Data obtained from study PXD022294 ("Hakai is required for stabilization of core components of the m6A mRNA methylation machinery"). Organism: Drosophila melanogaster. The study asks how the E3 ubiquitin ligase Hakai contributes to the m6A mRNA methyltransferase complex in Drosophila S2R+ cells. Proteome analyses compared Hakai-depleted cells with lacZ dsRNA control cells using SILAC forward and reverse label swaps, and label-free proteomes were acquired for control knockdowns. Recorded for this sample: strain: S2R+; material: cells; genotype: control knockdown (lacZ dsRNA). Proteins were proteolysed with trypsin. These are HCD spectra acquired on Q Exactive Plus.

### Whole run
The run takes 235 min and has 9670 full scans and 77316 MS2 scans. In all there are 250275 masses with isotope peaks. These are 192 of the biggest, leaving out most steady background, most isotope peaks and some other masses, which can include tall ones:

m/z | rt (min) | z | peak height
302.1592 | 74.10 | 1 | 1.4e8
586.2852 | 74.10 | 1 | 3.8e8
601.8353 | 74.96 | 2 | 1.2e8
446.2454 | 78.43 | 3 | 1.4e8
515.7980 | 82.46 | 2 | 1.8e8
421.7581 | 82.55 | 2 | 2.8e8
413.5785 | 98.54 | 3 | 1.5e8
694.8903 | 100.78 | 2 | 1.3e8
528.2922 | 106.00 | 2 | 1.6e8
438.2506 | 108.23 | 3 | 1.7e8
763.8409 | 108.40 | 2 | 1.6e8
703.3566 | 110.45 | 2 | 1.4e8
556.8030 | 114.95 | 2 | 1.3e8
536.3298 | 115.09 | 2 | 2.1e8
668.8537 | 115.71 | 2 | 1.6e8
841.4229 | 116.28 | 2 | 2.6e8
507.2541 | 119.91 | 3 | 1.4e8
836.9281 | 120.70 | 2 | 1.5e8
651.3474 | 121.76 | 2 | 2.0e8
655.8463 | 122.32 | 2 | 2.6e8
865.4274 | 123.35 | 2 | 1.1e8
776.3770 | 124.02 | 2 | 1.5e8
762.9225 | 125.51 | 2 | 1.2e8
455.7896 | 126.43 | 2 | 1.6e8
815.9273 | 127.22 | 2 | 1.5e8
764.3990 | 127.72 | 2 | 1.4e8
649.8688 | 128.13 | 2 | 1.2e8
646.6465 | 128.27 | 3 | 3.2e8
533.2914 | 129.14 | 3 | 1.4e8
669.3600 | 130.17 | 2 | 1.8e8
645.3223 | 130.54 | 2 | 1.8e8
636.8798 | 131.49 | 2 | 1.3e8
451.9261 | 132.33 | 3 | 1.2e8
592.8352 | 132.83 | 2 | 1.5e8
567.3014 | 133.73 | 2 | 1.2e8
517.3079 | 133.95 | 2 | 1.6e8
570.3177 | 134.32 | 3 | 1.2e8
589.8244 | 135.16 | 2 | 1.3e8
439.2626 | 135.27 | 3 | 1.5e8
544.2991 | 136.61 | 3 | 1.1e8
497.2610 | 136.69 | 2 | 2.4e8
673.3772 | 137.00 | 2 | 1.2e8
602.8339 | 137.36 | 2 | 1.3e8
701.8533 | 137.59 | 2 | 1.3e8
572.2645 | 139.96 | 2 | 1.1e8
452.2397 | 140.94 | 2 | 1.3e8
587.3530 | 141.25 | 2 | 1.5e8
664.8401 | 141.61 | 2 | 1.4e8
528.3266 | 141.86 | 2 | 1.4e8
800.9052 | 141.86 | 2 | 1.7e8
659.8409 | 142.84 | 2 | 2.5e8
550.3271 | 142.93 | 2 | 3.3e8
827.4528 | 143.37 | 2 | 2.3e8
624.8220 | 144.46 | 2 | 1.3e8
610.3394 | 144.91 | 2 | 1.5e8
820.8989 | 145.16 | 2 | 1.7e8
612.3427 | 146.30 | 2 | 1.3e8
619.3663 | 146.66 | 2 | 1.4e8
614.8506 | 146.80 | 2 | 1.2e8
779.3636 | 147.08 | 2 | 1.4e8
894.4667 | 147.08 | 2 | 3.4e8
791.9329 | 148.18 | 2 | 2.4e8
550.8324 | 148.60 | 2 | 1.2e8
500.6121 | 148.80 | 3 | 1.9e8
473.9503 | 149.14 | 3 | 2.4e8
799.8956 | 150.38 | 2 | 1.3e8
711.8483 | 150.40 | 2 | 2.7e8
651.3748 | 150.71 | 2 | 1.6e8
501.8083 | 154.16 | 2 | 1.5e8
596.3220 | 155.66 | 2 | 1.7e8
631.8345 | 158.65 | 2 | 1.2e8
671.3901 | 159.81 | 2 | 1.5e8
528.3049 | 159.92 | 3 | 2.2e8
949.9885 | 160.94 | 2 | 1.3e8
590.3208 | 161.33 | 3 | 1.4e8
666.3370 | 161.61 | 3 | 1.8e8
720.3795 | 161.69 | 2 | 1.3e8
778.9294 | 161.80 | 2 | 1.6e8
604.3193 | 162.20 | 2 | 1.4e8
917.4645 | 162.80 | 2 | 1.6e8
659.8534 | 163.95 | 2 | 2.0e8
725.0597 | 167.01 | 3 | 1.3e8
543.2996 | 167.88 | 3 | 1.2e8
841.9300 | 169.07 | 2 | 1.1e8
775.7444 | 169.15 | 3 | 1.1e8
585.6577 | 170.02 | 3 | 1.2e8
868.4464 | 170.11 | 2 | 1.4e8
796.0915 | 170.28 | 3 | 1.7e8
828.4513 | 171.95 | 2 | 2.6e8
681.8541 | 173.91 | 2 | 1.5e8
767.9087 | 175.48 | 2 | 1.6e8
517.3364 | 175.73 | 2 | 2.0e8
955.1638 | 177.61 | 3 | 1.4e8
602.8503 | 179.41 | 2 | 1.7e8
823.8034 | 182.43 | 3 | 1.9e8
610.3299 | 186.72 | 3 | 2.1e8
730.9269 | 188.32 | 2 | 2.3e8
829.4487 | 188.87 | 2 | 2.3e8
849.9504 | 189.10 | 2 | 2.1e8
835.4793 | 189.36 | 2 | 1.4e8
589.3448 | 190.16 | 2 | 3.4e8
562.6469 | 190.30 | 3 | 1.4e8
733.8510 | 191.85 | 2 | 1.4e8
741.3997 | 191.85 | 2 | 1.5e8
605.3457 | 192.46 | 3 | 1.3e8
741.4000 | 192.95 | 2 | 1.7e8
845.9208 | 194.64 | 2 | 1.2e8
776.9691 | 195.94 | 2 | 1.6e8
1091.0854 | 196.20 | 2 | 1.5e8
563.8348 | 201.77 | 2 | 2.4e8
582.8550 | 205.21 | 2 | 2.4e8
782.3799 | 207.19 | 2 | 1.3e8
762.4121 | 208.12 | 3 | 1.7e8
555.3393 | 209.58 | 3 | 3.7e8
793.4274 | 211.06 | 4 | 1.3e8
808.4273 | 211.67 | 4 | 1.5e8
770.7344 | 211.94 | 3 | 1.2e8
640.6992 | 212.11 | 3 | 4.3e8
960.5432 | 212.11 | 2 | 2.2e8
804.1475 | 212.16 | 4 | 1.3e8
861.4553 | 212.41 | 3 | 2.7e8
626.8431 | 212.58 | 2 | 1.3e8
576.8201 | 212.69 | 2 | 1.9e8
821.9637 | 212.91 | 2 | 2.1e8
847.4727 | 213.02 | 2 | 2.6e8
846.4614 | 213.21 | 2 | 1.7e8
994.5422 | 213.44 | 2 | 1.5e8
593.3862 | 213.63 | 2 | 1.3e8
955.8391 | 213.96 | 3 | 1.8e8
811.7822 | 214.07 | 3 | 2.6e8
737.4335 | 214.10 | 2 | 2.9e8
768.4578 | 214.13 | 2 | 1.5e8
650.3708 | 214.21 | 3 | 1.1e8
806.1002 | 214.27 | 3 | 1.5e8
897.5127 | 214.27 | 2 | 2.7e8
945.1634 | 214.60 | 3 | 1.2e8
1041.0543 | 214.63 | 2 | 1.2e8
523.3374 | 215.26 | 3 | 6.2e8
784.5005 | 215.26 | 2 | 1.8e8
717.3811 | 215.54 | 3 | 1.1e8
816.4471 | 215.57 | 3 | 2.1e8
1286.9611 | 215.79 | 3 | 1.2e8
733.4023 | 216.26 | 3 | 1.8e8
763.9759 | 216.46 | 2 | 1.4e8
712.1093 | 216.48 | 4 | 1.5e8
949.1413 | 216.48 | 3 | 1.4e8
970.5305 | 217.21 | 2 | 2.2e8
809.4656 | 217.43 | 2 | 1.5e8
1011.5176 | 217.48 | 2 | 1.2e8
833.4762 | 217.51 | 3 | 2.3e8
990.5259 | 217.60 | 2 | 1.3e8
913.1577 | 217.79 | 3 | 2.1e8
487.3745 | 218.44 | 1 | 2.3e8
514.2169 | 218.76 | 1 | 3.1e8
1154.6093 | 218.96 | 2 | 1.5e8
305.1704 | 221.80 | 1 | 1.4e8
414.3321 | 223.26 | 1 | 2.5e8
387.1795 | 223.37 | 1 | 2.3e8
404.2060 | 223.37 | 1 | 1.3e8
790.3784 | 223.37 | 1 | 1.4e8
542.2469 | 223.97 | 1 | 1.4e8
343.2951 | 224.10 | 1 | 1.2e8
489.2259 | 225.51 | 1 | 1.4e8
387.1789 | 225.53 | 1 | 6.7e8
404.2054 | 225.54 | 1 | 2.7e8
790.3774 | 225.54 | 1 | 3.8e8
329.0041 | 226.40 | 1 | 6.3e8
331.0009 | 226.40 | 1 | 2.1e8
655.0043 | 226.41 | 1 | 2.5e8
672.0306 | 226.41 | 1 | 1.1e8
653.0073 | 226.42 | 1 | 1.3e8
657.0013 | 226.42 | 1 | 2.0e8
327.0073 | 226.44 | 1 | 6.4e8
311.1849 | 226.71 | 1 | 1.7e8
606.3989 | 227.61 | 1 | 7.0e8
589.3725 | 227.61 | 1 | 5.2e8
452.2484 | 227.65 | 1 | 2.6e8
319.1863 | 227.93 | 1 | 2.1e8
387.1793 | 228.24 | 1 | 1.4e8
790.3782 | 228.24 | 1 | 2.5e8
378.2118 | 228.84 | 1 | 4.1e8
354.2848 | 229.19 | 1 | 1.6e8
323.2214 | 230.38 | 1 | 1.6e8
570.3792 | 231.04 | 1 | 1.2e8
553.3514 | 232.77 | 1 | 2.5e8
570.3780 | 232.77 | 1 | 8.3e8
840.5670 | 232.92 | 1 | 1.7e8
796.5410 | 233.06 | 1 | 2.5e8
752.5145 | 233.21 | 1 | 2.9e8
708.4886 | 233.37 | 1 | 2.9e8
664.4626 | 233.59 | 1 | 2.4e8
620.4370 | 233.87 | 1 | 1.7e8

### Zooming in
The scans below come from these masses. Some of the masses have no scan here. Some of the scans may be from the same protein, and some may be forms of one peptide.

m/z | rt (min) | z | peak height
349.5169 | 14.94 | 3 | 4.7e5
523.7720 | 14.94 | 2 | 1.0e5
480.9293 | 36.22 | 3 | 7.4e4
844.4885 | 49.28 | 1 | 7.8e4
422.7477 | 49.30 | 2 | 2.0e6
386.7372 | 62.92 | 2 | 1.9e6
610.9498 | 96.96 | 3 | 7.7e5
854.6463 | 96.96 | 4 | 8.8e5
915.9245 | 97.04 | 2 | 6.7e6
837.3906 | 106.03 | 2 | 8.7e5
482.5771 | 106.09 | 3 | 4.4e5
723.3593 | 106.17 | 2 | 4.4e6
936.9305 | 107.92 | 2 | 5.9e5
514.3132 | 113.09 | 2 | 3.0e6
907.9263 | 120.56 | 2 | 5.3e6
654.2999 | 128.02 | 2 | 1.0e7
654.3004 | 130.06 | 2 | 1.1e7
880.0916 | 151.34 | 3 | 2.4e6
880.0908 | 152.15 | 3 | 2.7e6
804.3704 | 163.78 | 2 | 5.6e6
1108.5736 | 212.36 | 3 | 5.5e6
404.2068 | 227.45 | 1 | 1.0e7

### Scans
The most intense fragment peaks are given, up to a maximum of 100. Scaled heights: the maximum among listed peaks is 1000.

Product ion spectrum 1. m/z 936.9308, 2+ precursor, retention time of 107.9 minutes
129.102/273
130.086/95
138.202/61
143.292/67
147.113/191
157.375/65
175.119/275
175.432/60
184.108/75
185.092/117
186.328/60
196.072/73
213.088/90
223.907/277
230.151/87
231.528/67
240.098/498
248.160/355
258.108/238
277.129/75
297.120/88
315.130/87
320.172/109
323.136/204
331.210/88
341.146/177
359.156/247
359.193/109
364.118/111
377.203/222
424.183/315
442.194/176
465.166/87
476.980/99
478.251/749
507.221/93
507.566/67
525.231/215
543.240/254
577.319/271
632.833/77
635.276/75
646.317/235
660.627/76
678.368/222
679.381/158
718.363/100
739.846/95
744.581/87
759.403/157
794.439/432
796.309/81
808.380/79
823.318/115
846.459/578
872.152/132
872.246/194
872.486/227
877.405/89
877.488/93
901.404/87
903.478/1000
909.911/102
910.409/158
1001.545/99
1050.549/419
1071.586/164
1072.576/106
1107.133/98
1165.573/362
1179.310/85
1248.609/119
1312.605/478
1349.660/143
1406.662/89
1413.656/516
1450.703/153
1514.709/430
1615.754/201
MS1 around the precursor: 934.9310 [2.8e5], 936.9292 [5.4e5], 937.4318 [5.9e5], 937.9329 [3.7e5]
Peak identities: 147.113 is y1, 248.160 is y2, 377.203 is y3, 478.251 is y4, 577.319 is y5, 678.368 is y6, 846.459 is y8, 903.478 is y9, 1050.549 is y10, 1165.573 is y11, 1312.605 is y12, 1413.656 is y13, 1514.709 is y14, 1615.754 is y15, 808.380 is y15^2+, 258.108 is b2, 359.156 is b3, 823.318 is b7, 129.102 is y1-18, 130.086 is y1-17, 230.151 is y2-18, 359.193 is y3-18, 1248.609 is y12-64, 1349.660 is y13-64, 1450.703 is y14-64, 240.098 is b2-18, 341.146 is b3-18, 442.194 is b4-18, 543.240 is b5-18, 364.118 is int. TM(ox)D, 465.166 is int. TTM(ox)D
Call: (ac)-NTTTTM(ox)DFGPATVTETK
Confidence: leaning, 70%
Source protein: Without children, isoform B (woc, A8JRE3), if the peptide is right

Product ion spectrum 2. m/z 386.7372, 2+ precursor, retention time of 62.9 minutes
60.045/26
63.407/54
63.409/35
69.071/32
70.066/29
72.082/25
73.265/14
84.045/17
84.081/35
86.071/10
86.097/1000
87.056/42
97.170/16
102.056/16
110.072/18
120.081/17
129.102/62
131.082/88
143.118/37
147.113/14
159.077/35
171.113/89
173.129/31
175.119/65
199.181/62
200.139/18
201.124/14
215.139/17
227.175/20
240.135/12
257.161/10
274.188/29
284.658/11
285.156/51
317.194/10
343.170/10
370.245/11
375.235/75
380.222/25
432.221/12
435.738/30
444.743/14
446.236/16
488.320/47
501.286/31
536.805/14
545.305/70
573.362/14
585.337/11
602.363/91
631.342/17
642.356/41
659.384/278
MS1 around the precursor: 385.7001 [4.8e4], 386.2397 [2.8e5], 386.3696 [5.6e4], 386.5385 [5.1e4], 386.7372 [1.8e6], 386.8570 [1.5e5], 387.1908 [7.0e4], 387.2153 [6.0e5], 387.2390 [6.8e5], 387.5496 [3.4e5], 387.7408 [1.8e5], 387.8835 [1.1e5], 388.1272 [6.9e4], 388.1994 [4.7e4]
Peak identities: 175.119 is y1, 274.188 is y2, 375.235 is y3, 488.320 is y4, 602.363 is y5, 659.384 is y6, 171.113 is b2, 285.156 is b3, 585.337 is y5-17, 642.356 is y6-17, 143.118 is a2, 257.161 is a3, 173.129 is int. TV-28, 201.124 is int. TV, 215.139 is int. LT, 72.082 is Imm-V, 86.097 is Imm-L/I, 87.056 is Imm-N
Call: IGNLTVR
Confidence: confident, 99%
Source protein: Without children, isoform B (woc, A8JRE3)

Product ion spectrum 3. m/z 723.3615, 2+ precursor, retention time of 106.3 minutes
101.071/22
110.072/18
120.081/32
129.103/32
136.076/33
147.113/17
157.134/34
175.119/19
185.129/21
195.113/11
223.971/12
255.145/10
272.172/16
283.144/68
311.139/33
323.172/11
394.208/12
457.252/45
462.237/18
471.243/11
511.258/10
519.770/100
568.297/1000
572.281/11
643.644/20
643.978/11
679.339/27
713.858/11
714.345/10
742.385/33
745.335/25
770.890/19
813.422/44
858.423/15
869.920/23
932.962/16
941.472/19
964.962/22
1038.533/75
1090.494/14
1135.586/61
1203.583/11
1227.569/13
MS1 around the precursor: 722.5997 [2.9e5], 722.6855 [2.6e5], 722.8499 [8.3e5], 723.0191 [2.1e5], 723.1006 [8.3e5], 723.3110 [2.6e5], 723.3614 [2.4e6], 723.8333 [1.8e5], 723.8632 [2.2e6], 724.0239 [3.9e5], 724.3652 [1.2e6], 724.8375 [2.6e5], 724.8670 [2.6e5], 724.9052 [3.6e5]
Peak identities: 175.119 is y1, 272.172 is y2, 457.252 is y4, 572.281 is y5, 742.385 is y7, 813.422 is y8, 941.472 is y9, 471.243 is y9^2+, 1038.533 is y10, 519.770 is y10^2+, 1135.586 is y11, 568.297 is y11^2+, 311.139 is b2, 255.145 is y2-17, 462.237 is y9-18^2+, 511.258 is y10-17^2+, 283.144 is a2, 195.113 is int. PP, 323.172 is int. PPQ, 394.208 is int. PPQA, 101.071 is Imm-Q, 120.081 is Imm-F, 136.076 is Imm-Y
Call: FYPPQAGLDANPR
Confidence: confident, 99%
Source protein: Without children, isoform B (woc, A8JRE3)

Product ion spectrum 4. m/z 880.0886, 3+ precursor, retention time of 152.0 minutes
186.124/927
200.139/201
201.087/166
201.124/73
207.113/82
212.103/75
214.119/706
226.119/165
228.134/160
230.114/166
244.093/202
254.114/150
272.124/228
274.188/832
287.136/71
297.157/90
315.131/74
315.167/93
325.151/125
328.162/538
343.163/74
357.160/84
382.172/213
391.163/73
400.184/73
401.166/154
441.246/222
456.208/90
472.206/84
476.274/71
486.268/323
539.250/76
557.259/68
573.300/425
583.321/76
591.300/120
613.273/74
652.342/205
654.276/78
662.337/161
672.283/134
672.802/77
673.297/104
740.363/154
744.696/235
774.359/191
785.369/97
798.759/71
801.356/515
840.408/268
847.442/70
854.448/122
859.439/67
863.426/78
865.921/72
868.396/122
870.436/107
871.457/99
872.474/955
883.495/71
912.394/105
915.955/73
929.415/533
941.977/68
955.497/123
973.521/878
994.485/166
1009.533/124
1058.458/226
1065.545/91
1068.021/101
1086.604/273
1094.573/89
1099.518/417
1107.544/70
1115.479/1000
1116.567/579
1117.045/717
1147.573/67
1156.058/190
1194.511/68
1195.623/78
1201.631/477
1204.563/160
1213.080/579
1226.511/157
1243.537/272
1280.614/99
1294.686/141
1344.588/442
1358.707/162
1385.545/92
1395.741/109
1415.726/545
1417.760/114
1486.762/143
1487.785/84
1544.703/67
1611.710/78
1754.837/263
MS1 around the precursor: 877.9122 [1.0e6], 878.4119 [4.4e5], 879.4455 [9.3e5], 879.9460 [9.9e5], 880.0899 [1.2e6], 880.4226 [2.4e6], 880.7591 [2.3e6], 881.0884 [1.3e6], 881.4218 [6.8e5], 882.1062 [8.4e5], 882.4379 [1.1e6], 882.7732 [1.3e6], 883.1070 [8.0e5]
Peak identities: 274.188 is y2, 486.268 is y4, 573.300 is y5, 801.356 is y6, 929.415 is y7, 1058.458 is y8, 1115.479 is y9, 1243.537 is y10, 1344.588 is y11, 672.802 is y11^2+, 1544.703 is y13, 1754.837 is y15, 941.977 is y16^2+, 1099.518 is y18^2+, 1156.058 is y19^2+, 1213.080 is y20^2+, 214.119 is b2, 328.162 is b3, 441.246 is b4, 1094.573 is b9, 1195.623 is b10, 1294.686 is b11, 1395.741 is b12, 912.394 is y7-17, 456.208 is y7-18^2+, 1226.511 is y10-17, 613.273 is y10-18^2+, 1204.563 is y20-17^2+, 186.124 is a2, 200.139 is int. NI-28, 201.124 is int. IS, 212.103 is int. TQ-18, 228.134 is int. NI, 230.114 is int. TQ, 287.136 is int. TQG, 297.157 is int. NIS-18, 315.131 is int. QGE, 315.167 is int. NIS, 357.160 is int. C(nem)K
Call: NVNISC(nem)KPLTVTQGEQC(nem)SPDVR
Confidence: confident, 99%
Source protein: Without children, isoform B (woc, A8JRE3)

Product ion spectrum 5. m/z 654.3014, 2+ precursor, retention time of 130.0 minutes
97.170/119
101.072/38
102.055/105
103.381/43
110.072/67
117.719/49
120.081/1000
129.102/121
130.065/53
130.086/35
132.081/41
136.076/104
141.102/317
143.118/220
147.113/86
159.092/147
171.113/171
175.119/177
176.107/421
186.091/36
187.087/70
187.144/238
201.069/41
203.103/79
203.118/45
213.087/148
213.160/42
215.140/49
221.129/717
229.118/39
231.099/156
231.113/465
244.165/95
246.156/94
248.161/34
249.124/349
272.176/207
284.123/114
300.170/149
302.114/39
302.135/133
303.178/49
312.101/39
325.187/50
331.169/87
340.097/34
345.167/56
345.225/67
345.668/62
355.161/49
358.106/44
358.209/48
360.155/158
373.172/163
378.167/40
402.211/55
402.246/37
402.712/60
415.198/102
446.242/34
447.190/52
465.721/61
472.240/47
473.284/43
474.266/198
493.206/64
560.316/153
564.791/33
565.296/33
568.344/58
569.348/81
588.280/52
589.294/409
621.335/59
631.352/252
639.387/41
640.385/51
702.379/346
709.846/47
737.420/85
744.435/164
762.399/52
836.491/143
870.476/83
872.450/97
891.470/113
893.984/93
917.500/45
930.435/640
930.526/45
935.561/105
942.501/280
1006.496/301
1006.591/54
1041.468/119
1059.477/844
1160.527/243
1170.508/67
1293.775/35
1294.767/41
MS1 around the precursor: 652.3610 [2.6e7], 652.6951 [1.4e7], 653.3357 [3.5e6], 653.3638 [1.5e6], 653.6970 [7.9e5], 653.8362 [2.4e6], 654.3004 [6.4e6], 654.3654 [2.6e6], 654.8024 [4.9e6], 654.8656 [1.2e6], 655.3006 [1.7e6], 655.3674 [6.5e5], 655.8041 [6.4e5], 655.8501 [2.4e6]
Peak identities: 175.119 is y1, 246.156 is y2, 345.225 is y3, 474.266 is y4, 589.294 is y5, 702.379 is y6, 930.435 is y7, 465.721 is y7^2+, 1059.477 is y8, 1160.527 is y9, 249.124 is b2, 378.167 is b3, 1041.468 is y8-18, 231.113 is b2-18, 360.155 is b3-18, 221.129 is a2, 143.118 is int. VA-28, 171.113 is int. VA, 203.103 is int. TE-28, 213.087 is int. TE-18, 229.118 is int. LD, 231.099 is int. TE, 340.097 is int. EC(nem)-18, 358.106 is int. EC(nem), 102.055 is Imm-E, 120.081 is Imm-F
Call: FTEC(nem)LDEVAR
Confidence: confident, 99%
Source protein: Without children, isoform B (woc, A8JRE3)

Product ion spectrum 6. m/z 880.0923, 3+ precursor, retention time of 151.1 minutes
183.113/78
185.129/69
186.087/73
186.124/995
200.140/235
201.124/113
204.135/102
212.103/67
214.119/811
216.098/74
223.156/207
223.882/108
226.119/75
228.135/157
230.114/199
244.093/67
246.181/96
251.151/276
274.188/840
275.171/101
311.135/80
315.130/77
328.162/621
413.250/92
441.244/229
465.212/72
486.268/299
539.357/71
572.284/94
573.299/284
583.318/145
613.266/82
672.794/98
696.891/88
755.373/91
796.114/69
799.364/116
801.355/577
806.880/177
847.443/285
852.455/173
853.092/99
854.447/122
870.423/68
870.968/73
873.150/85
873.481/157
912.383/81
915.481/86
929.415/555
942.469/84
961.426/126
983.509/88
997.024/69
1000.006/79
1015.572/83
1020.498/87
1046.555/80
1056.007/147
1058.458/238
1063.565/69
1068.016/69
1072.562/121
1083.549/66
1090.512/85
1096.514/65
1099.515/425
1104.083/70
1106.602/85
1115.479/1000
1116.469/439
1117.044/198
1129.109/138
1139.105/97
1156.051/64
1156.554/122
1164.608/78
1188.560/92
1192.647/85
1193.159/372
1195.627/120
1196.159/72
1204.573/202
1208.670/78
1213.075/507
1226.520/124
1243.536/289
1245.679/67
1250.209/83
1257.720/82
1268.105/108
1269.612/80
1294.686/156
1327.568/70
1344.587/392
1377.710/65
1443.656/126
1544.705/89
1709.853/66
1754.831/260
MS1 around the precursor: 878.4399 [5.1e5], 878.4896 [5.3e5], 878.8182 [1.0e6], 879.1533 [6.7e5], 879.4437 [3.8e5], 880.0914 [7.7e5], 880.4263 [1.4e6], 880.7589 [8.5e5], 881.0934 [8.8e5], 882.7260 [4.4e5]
The same precursor as scan 4. Shared peaks include that scan's y10, y11, y11^2+, y13, y15, y18^2+, y19^2+ and y20^2+.
Peak identities: 274.188 is y2, 486.268 is y4, 573.299 is y5, 801.355 is y6, 929.415 is y7, 465.212 is y7^2+, 1058.458 is y8, 1115.479 is y9, 1243.536 is y10, 1344.587 is y11, 672.794 is y11^2+, 1443.656 is y12, 1544.705 is y13, 1754.831 is y15, 1056.007 is y17^2+, 1099.515 is y18^2+, 1156.051 is y19^2+, 1213.075 is y20^2+, 214.119 is b2, 328.162 is b3, 441.244 is b4, 1294.686 is b11, 1709.853 is b15, 912.383 is y7-17, 1226.520 is y10-17, 613.266 is y10-18^2+, 1327.568 is y11-17, 1090.512 is y18-18^2+, 1204.573 is y20-17^2+, 311.135 is b3-17, 1377.710 is b12-18, 186.124 is a2, 413.250 is a4, 183.113 is int. IS-18, 186.087 is int. QG, 200.140 is int. NI-28, 201.124 is int. IS, 212.103 is int. TQ-18, 228.135 is int. NI, 230.114 is int. TQ, 315.130 is int. QGE, 1156.554 is y19^2+ iso1
Call: NVNISC(nem)KPLTVTQGEQC(nem)SPDVR
Confidence: confident, 99%
Source protein: Without children, isoform B (woc, A8JRE3)

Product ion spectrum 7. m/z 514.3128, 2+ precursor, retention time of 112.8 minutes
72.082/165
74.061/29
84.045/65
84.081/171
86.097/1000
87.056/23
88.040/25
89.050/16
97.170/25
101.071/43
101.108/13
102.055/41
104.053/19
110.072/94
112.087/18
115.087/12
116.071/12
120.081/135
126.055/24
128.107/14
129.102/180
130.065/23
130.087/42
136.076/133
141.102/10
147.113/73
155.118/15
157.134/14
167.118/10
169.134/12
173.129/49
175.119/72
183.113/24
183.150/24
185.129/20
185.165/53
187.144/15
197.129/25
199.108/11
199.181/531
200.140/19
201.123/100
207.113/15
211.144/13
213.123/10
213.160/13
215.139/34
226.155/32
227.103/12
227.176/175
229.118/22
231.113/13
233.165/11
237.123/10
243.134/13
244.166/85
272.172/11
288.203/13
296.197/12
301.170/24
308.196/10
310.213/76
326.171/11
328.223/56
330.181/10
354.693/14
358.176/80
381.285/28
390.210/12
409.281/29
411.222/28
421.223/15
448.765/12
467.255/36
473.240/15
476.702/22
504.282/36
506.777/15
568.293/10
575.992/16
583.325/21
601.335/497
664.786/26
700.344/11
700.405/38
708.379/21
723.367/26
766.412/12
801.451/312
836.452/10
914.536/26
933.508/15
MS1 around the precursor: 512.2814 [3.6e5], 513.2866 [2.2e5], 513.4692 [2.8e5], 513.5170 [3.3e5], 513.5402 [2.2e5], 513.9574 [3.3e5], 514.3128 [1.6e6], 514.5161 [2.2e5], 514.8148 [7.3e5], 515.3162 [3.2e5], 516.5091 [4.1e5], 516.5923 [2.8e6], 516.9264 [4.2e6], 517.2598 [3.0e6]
Peak identities: 147.113 is y1, 244.166 is y2, 504.282 is y4, 601.335 is y5, 301.170 is y5^2+, 700.405 is y6, 801.451 is y7, 914.536 is y8, 227.176 is b2, 328.223 is b3, 129.102 is y1-18, 130.087 is y1-17, 226.155 is y2-18, 448.765 is y8-18^2+, 310.213 is b3-18, 409.281 is b4-18, 199.181 is a2, 169.134 is int. VP-28, 173.129 is int. TV-28, 183.113 is int. TV-18, 187.144 is int. IT-28, 197.129 is int. VP, 201.123 is int. TV, 215.139 is int. IT, 358.176 is int. PPY, 72.082 is Imm-V, 74.061 is Imm-T, 84.081 is Imm-K-17, 86.097 is Imm-L/I, 101.108 is Imm-K, 136.076 is Imm-Y
Call: IITVPPYPK
Confidence: confident, 99%
Source protein: Without children, isoform B (woc, A8JRE3)

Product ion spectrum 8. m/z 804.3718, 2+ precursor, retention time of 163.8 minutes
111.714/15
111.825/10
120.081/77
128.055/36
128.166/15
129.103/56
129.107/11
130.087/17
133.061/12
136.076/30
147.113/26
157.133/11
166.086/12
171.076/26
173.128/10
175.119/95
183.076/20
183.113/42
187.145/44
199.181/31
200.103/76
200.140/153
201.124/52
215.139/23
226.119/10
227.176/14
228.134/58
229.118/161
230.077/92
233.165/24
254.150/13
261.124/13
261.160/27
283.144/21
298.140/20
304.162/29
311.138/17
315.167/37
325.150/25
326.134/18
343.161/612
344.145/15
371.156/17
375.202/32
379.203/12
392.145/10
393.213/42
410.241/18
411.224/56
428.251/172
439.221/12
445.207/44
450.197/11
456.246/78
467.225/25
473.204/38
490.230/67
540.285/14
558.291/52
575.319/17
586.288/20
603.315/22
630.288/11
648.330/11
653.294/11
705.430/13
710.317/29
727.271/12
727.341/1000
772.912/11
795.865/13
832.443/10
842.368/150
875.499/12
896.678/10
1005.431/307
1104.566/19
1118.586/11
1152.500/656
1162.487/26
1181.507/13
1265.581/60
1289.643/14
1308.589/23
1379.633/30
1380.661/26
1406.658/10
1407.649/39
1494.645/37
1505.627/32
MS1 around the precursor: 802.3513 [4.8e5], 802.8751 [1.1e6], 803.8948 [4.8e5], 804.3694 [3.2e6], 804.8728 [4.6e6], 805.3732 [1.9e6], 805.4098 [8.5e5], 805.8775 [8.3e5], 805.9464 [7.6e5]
Peak identities: 175.119 is y1, 304.162 is y2, 467.225 is y3, 630.288 is y4, 727.341 is y5, 842.368 is y6, 1005.431 is y7, 1152.500 is y8, 1265.581 is y9, 1379.633 is y10, 1494.645 is y11, 229.118 is b2, 343.161 is b3, 456.246 is b4, 603.315 is b5, 450.197 is y3-17, 710.317 is y5-17, 325.150 is b3-18, 326.134 is b3-17, 439.221 is b4-17, 586.288 is b5-17, 201.124 is a2, 315.167 is a3, 428.251 is a4, 575.319 is a5, 795.865 is parent-17^2+, 200.140 is int. NI-28, 228.134 is int. NI, 230.077 is int. DN, 233.165 is int. IF-28, 261.124 is int. PY, 261.160 is int. IF, 283.144 is int. FY-28, 311.138 is int. FY, 375.202 is int. NIF, 490.230 is int. DNIF, 120.081 is Imm-F, 136.076 is Imm-Y
Call: IDNIFYDPYYER
Confidence: confident, 99%
Source protein: Without children, isoform B (woc, A8JRE3)

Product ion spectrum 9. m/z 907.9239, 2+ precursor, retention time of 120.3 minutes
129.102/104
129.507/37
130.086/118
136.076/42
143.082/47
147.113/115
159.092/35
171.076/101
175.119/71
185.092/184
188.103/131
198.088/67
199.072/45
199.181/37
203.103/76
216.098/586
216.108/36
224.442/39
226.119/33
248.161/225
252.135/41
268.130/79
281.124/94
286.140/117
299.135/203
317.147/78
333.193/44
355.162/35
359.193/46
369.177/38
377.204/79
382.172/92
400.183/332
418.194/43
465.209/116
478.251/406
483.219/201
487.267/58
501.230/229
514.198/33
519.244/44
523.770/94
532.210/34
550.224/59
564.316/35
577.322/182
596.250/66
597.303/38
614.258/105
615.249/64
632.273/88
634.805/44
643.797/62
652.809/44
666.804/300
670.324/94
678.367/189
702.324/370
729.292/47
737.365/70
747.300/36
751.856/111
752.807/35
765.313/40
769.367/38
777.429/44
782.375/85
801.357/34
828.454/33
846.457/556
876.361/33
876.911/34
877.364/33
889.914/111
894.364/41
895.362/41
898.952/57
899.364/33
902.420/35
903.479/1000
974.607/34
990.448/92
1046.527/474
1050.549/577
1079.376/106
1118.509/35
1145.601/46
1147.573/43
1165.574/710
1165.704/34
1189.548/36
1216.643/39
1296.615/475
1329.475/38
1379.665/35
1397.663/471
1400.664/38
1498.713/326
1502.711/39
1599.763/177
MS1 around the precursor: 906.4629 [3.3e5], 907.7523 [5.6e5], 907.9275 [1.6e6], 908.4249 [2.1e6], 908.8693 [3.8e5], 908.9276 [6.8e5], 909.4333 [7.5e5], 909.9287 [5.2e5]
Peak identities: 147.113 is y1, 248.161 is y2, 377.204 is y3, 478.251 is y4, 577.322 is y5, 678.367 is y6, 846.457 is y8, 903.479 is y9, 1050.549 is y10, 1165.574 is y11, 1296.615 is y12, 1397.663 is y13, 1498.713 is y14, 1599.763 is y15, 216.098 is b2, 317.147 is b3, 418.194 is b4, 519.244 is b5, 765.313 is b7, 129.102 is y1-18, 130.086 is y1-17, 359.193 is y3-18, 828.454 is y8-18, 1147.573 is y11-18, 1379.665 is y13-18, 198.088 is b2-18, 199.072 is b2-17, 299.135 is b3-18, 400.183 is b4-18, 501.230 is b5-18, 632.273 is b6-18, 747.300 is b7-18, 894.364 is b8-18, 188.103 is a2, 185.092 is int. TT-18, 203.103 is int. TT, 226.119 is int. GPA, 895.362 is b8-18 iso1
Call: NTTTTMDFGPATVTETK
Confidence: confident, 99%
Source protein: Without children, isoform B (woc, A8JRE3)

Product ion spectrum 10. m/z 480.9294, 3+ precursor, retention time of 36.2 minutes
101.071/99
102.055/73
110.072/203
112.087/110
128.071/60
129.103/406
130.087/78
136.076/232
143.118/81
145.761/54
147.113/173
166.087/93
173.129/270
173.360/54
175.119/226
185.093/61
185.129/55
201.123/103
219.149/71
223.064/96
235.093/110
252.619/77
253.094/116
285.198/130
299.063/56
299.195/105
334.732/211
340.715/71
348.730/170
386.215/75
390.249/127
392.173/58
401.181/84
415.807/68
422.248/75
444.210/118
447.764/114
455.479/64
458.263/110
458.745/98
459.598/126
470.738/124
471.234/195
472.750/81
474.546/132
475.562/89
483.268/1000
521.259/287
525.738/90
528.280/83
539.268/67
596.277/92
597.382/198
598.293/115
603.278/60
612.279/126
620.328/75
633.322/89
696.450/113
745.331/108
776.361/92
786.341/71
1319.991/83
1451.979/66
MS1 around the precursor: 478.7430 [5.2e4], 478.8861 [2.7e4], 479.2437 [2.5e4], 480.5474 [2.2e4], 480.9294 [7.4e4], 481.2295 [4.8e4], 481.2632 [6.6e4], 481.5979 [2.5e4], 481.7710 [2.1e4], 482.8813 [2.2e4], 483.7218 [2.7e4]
Peak identities: 175.119 is y1, 386.215 is y3, 483.268 is y4, 598.293 is y5, 745.331 is y6, 597.382 is b6, 299.195 is b6^2+, 696.450 is b7, 348.730 is b7^2+, 422.248 is b8^2+, 459.598 is parent-64^3+, 112.087 is Imm-R-17
Call: KRGVGVVM(ox)DPPNR
Confidence: confident, 99%
Source protein: Without children, isoform B (woc, A8JRE3)

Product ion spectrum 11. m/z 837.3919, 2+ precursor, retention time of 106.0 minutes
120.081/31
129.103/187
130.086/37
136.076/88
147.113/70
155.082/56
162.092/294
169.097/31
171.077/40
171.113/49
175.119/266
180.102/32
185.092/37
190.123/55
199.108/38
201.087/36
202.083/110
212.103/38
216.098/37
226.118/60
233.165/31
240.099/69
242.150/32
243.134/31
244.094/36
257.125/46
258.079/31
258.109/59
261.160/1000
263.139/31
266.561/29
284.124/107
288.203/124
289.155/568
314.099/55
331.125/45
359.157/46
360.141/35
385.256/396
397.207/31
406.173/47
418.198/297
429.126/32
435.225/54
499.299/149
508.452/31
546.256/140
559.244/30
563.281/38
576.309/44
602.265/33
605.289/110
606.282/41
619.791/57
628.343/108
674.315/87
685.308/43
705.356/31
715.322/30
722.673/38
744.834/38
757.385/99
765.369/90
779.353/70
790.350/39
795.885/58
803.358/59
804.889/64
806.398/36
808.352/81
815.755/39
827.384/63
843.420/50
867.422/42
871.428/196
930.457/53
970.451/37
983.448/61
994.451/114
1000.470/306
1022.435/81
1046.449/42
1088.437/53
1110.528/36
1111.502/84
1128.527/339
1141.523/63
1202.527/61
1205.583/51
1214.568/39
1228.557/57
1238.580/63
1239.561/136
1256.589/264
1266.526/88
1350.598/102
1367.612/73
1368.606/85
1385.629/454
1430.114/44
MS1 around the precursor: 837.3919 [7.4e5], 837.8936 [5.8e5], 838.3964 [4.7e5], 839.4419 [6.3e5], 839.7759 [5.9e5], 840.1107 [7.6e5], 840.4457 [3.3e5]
Peak identities: 175.119 is y1, 288.203 is y2, 385.256 is y3, 499.299 is y4, 628.343 is y5, 757.385 is y6, 871.428 is y7, 1000.470 is y8, 1128.527 is y9, 1256.589 is y10, 1385.629 is y11, 289.155 is b2, 418.198 is b3, 546.256 is b4, 674.315 is b5, 803.358 is b6, 1046.449 is b8, 983.448 is y8-17, 1110.528 is y9-18, 1111.502 is y9-17, 1238.580 is y10-18, 1239.561 is y10-17, 619.791 is y10-18^2+, 1367.612 is y11-18, 1368.606 is y11-17, 261.160 is a2, 212.103 is int. NP, 216.098 is int. EN-28, 240.099 is int. EQ-18, 244.094 is int. EN, 257.125 is int. QQ, 258.109 is int. EQ, 136.076 is Imm-Y
Call: (+26)-VYEQQENEENPLR
Confidence: leaning, 75%
Source protein: Without children, isoform B (woc, A8JRE3), if the peptide is right

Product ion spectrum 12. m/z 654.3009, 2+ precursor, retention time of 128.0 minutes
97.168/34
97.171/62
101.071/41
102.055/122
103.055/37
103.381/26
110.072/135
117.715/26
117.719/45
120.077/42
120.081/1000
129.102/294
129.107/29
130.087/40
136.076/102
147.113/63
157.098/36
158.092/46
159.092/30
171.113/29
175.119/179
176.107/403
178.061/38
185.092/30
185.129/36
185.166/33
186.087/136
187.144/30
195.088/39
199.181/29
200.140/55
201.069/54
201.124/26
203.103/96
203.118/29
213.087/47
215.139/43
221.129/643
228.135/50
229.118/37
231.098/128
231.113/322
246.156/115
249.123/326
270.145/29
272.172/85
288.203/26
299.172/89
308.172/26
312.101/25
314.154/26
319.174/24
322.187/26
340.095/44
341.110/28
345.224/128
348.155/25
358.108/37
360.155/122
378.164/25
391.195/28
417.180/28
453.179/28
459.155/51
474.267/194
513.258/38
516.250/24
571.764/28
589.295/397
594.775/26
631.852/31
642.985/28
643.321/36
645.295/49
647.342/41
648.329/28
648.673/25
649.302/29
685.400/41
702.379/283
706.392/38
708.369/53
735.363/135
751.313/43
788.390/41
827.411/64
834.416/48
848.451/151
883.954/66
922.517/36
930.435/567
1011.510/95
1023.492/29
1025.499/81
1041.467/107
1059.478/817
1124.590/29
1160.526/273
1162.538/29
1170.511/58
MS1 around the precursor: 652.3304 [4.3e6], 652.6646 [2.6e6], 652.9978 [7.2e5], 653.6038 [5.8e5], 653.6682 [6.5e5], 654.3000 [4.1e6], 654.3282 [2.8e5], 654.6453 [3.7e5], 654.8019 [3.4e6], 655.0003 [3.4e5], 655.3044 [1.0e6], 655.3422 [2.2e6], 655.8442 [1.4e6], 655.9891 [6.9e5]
Same precursor as scan 5, but 2 min earlier. Shared peaks include that scan's y2, y3, y4, y5, y6, y7, y8 and y9.
Peak identities: 175.119 is y1, 246.156 is y2, 345.224 is y3, 474.267 is y4, 589.295 is y5, 702.379 is y6, 930.435 is y7, 1059.478 is y8, 1160.526 is y9, 249.123 is b2, 378.164 is b3, 158.092 is y1-17, 1041.467 is y8-18, 571.764 is y9-18^2+, 231.113 is b2-18, 360.155 is b3-18, 221.129 is a2, 645.295 is parent-18^2+, 171.113 is int. VA, 201.124 is int. LD-28, 203.103 is int. TE-28, 213.087 is int. TE-18, 229.118 is int. LD, 231.098 is int. TE, 340.095 is int. EC(nem)-18, 358.108 is int. EC(nem), 459.155 is int. TEC(nem), 102.055 is Imm-E, 120.081 is Imm-F
Call: FTEC(nem)LDEVAR
Confidence: confident, 99%
Source protein: Without children, isoform B (woc, A8JRE3)

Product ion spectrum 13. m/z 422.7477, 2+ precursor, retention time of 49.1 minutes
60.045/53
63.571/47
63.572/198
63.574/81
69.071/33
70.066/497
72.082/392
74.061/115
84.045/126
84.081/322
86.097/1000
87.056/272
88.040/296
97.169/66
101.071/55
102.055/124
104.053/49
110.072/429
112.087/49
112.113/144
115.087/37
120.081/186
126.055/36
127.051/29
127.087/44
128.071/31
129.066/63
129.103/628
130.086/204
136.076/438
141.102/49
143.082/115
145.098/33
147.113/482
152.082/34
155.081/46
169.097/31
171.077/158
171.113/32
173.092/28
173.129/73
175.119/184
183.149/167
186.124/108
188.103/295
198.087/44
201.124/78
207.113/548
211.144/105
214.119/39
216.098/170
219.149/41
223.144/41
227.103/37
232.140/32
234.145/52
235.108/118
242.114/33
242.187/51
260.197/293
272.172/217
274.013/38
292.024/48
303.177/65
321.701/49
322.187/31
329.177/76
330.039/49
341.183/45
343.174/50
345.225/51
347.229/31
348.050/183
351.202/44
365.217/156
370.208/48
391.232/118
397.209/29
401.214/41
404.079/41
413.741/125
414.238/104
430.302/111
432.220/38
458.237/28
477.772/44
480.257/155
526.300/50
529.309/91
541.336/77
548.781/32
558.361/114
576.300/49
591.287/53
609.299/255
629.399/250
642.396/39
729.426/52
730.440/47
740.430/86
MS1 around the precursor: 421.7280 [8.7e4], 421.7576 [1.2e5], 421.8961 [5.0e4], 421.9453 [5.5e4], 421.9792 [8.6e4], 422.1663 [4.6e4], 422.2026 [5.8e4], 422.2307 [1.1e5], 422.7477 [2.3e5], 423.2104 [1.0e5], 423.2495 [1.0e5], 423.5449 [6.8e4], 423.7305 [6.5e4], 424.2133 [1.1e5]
Peak identities: 147.113 is y1, 260.197 is y2, 430.302 is y4, 558.361 is y5, 629.399 is y6, 730.440 is y7, 216.098 is b2, 129.103 is y1-18, 130.086 is y1-17, 242.187 is y2-18, 541.336 is y5-17, 198.087 is b2-18, 87.056 is a1, 188.103 is a2, 413.741 is parent-18^2+, 414.238 is parent-17^2+, 370.208 is int. AQGI, 74.061 is Imm-T, 84.045 is Imm-Q-17, 84.081 is Imm-K-17, 86.097 is Imm-L/I, 101.071 is Imm-Q
Call: NTAQGILK
Confidence: confident, 99%
Source protein: Without children, isoform B (woc, A8JRE3)

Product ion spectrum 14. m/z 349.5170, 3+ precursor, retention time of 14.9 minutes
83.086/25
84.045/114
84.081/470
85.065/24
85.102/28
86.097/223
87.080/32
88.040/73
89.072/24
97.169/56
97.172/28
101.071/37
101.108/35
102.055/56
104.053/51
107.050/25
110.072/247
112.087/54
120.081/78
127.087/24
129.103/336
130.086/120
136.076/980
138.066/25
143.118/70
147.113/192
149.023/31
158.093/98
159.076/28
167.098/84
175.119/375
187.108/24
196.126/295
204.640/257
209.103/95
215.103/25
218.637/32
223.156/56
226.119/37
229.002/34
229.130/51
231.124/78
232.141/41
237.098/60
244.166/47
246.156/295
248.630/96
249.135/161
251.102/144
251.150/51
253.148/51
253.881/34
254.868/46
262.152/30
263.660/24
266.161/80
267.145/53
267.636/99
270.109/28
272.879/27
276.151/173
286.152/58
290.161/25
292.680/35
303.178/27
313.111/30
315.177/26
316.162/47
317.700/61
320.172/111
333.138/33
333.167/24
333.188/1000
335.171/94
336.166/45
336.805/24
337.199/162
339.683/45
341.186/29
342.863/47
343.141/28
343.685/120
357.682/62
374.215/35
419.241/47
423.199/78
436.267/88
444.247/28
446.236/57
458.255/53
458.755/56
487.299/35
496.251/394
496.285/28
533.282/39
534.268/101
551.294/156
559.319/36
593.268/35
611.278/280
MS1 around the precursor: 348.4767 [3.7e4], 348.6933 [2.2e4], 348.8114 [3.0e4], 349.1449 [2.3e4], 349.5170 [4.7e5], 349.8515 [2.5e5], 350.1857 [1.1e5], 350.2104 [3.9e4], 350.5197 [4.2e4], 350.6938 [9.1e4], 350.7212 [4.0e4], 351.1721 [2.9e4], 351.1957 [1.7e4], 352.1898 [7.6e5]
Peak identities: 175.119 is y1, 246.156 is y2, 333.188 is y3, 167.098 is y3^2+, 496.251 is y4, 248.630 is y4^2+, 611.278 is y5, 266.161 is b2, 337.199 is b3, 436.267 is b4, 218.637 is b4^2+, 551.294 is b5, 276.151 is b5^2+, 357.682 is b6^2+, 158.093 is y1-17, 229.130 is y2-17, 315.177 is y3-18, 316.162 is y3-17, 593.268 is y5-18, 249.135 is b2-17, 320.172 is b3-17, 419.241 is b4-17, 533.282 is b5-18, 534.268 is b5-17, 267.145 is b5-18^2+, 267.636 is b5-17^2+, 101.108 is a1, 159.076 is int. SA, 187.108 is int. VD-28, 209.103 is int. HA, 215.103 is int. VD, 251.102 is int. YS, 423.199 is int. HAVD, 84.081 is Imm-K-17, 88.040 is Imm-D, 110.072 is Imm-H, 112.087 is Imm-R-17, 136.076 is Imm-Y
Call: KHAVDYSAR
Confidence: confident, 99%
Source protein: Without children, isoform B (woc, A8JRE3)

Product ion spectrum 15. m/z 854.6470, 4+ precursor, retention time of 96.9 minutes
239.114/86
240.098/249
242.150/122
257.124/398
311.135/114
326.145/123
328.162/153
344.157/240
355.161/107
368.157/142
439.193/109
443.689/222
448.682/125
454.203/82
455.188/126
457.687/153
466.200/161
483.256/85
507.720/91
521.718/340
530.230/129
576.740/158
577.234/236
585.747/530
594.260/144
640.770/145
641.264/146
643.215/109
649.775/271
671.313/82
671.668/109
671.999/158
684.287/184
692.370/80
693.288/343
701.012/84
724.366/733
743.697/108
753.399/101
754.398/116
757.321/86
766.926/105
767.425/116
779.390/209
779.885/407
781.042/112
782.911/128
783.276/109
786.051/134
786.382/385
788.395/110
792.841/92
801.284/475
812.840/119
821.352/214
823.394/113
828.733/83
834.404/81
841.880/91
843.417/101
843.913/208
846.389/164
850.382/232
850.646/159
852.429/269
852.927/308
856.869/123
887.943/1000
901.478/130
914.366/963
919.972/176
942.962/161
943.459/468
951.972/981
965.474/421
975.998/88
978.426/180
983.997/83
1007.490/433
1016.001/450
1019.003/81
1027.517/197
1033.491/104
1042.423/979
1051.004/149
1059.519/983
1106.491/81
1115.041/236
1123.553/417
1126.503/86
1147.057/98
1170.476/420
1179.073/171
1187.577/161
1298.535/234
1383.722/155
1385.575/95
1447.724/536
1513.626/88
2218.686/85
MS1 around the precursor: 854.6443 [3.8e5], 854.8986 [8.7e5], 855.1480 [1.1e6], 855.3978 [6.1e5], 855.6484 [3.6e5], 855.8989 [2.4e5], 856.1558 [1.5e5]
Peak identities: 753.399 is y6, 965.474 is y8, 1447.724 is y12, 724.366 is y12^2+, 788.395 is y13^2+, 852.429 is y14^2+, 887.943 is y15^2+, 951.972 is y16^2+, 1016.001 is y17^2+, 1059.519 is y18^2+, 1123.553 is y19^2+, 1187.577 is y20^2+, 643.215 is b6, 801.284 is b8, 914.366 is b9, 457.687 is b9^2+, 1042.423 is b10, 521.718 is b10^2+, 1170.476 is b11, 585.747 is b11^2+, 1298.535 is b12, 649.775 is b12^2+, 1385.575 is b13, 693.288 is b13^2+, 1513.626 is b14, 757.321 is b14^2+, 821.352 is b15^2+, 856.869 is b16^2+, 901.478 is y8-64, 1383.722 is y12-64, 692.370 is y12-64^2+, 779.390 is y13-18^2+, 779.885 is y13-17^2+, 843.417 is y14-18^2+, 843.913 is y14-17^2+, 919.972 is y16-64^2+, 942.962 is y16-18^2+, 943.459 is y16-17^2+, 983.997 is y17-64^2+, 1007.490 is y17-17^2+, 1027.517 is y18-64^2+, 1051.004 is y18-17^2+, 1115.041 is y19-17^2+, 1179.073 is y20-17^2+, 783.276 is b8-18, 448.682 is b9-18^2+, 978.426 is b10-64, 1106.491 is b11-64, 576.740 is b11-18^2+, 577.234 is b11-17^2+, 640.770 is b12-18^2+, 641.264 is b12-17^2+, 684.287 is b13-18^2+, 812.840 is b15-17^2+, 850.382 is parent-17^4+, 242.150 is int. LQ, 257.124 is int. QQ, 326.145 is int. QQS-18, 328.162 is int. QQA, 344.157 is int. QQS, 355.161 is int. PQE, 483.256 is int. PQEK, 852.927 is y14^2+ iso1
Call: GGEM(ox)DHSALQQQSQQAQQPQEKPDAQM(ox)FLK
Confidence: fairly confident, 90%
Source protein: Without children, isoform B (woc, A8JRE3)

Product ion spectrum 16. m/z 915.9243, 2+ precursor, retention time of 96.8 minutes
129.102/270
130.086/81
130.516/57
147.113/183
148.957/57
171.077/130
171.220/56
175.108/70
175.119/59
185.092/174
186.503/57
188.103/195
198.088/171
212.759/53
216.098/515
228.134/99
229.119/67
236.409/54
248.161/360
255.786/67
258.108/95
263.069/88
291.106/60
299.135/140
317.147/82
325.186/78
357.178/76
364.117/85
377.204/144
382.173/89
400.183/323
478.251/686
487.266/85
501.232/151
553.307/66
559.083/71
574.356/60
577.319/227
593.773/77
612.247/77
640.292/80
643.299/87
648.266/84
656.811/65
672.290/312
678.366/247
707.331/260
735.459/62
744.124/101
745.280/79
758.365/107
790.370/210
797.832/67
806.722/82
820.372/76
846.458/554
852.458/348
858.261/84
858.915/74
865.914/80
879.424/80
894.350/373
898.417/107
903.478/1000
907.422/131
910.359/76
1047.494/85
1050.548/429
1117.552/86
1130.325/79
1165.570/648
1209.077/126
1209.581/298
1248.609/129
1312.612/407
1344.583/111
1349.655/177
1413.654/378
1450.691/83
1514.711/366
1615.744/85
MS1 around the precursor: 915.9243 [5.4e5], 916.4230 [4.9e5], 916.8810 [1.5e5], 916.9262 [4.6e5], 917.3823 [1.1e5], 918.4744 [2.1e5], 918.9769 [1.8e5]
Compared with scan 9, this peptide measures about 16.00 Da heavier. Recurring here: scan 9's y3, y4, y5, y6, y8, y9, y10 and y11. Moved by the same mass: scan 9's y12 to 1312.612, y13 to 1413.654, y14 to 1514.711, y15 to 1615.744.
Peak identities: 147.113 is y1, 248.161 is y2, 377.204 is y3, 478.251 is y4, 577.319 is y5, 678.366 is y6, 846.458 is y8, 903.478 is y9, 1050.548 is y10, 1165.570 is y11, 1312.612 is y12, 656.811 is y12^2+, 1413.654 is y13, 707.331 is y13^2+, 1514.711 is y14, 1615.744 is y15, 216.098 is b2, 317.147 is b3, 129.102 is y1-18, 130.086 is y1-17, 1248.609 is y12-64, 1349.655 is y13-64, 198.088 is b2-18, 299.135 is b3-18, 400.183 is b4-18, 501.232 is b5-18, 648.266 is b6-18, 910.359 is b8-18, 188.103 is a2, 907.422 is parent-17^2+, 263.069 is int. M(ox)D, 364.117 is int. TM(ox)D
Call: NTTTTM(ox)DFGPATVTETK
Confidence: confident, 99%
Source protein: Without children, isoform B (woc, A8JRE3)

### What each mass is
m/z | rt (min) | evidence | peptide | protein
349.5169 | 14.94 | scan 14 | KHAVDYSAR | woc
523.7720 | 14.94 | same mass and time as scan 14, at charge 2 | KHAVDYSAR | woc
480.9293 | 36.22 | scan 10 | KRGVGVVM(ox)DPPNR | woc
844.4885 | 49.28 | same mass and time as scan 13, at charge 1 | NTAQGILK | woc
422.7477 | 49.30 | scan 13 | NTAQGILK | woc
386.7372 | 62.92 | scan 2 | IGNLTVR | woc
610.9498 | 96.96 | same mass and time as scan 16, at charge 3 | NTTTTM(ox)DFGPATVTETK | woc
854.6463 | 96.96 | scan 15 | GGEM(ox)DHSALQQQSQQAQQPQEKPDAQM(ox)FLK | woc
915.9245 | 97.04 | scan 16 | NTTTTM(ox)DFGPATVTETK | woc
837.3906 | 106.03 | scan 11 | (+26)-VYEQQENEENPLR (uncertain) | woc, if the peptide is right
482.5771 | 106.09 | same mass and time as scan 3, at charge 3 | FYPPQAGLDANPR | woc
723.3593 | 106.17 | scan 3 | FYPPQAGLDANPR | woc
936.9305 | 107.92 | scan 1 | (ac)-NTTTTM(ox)DFGPATVTETK (uncertain) | woc, if the peptide is right
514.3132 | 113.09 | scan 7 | IITVPPYPK | woc
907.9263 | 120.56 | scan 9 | NTTTTMDFGPATVTETK | woc
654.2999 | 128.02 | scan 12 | FTEC(nem)LDEVAR | woc
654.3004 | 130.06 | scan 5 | FTEC(nem)LDEVAR | woc
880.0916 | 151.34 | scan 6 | NVNISC(nem)KPLTVTQGEQC(nem)SPDVR | woc
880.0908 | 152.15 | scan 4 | NVNISC(nem)KPLTVTQGEQC(nem)SPDVR | woc
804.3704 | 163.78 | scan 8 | IDNIFYDPYYER | woc
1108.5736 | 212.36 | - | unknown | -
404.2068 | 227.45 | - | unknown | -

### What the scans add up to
- Scans 2, 3, 4, 5, 6, 7, 8, 9, 10, 12, 13, 14, 15 and 16: 11 peptides of Without children, isoform B (woc, A8JRE3). These scans cover residues 1034-1040, 1072-1080, 1100-1125, 1129-1150, 1206-1213, 1364-1376, 1387-1416, 1498-1519 and 1605-1617 of its 1703 residues. Scans 1 and 11 may belong here too.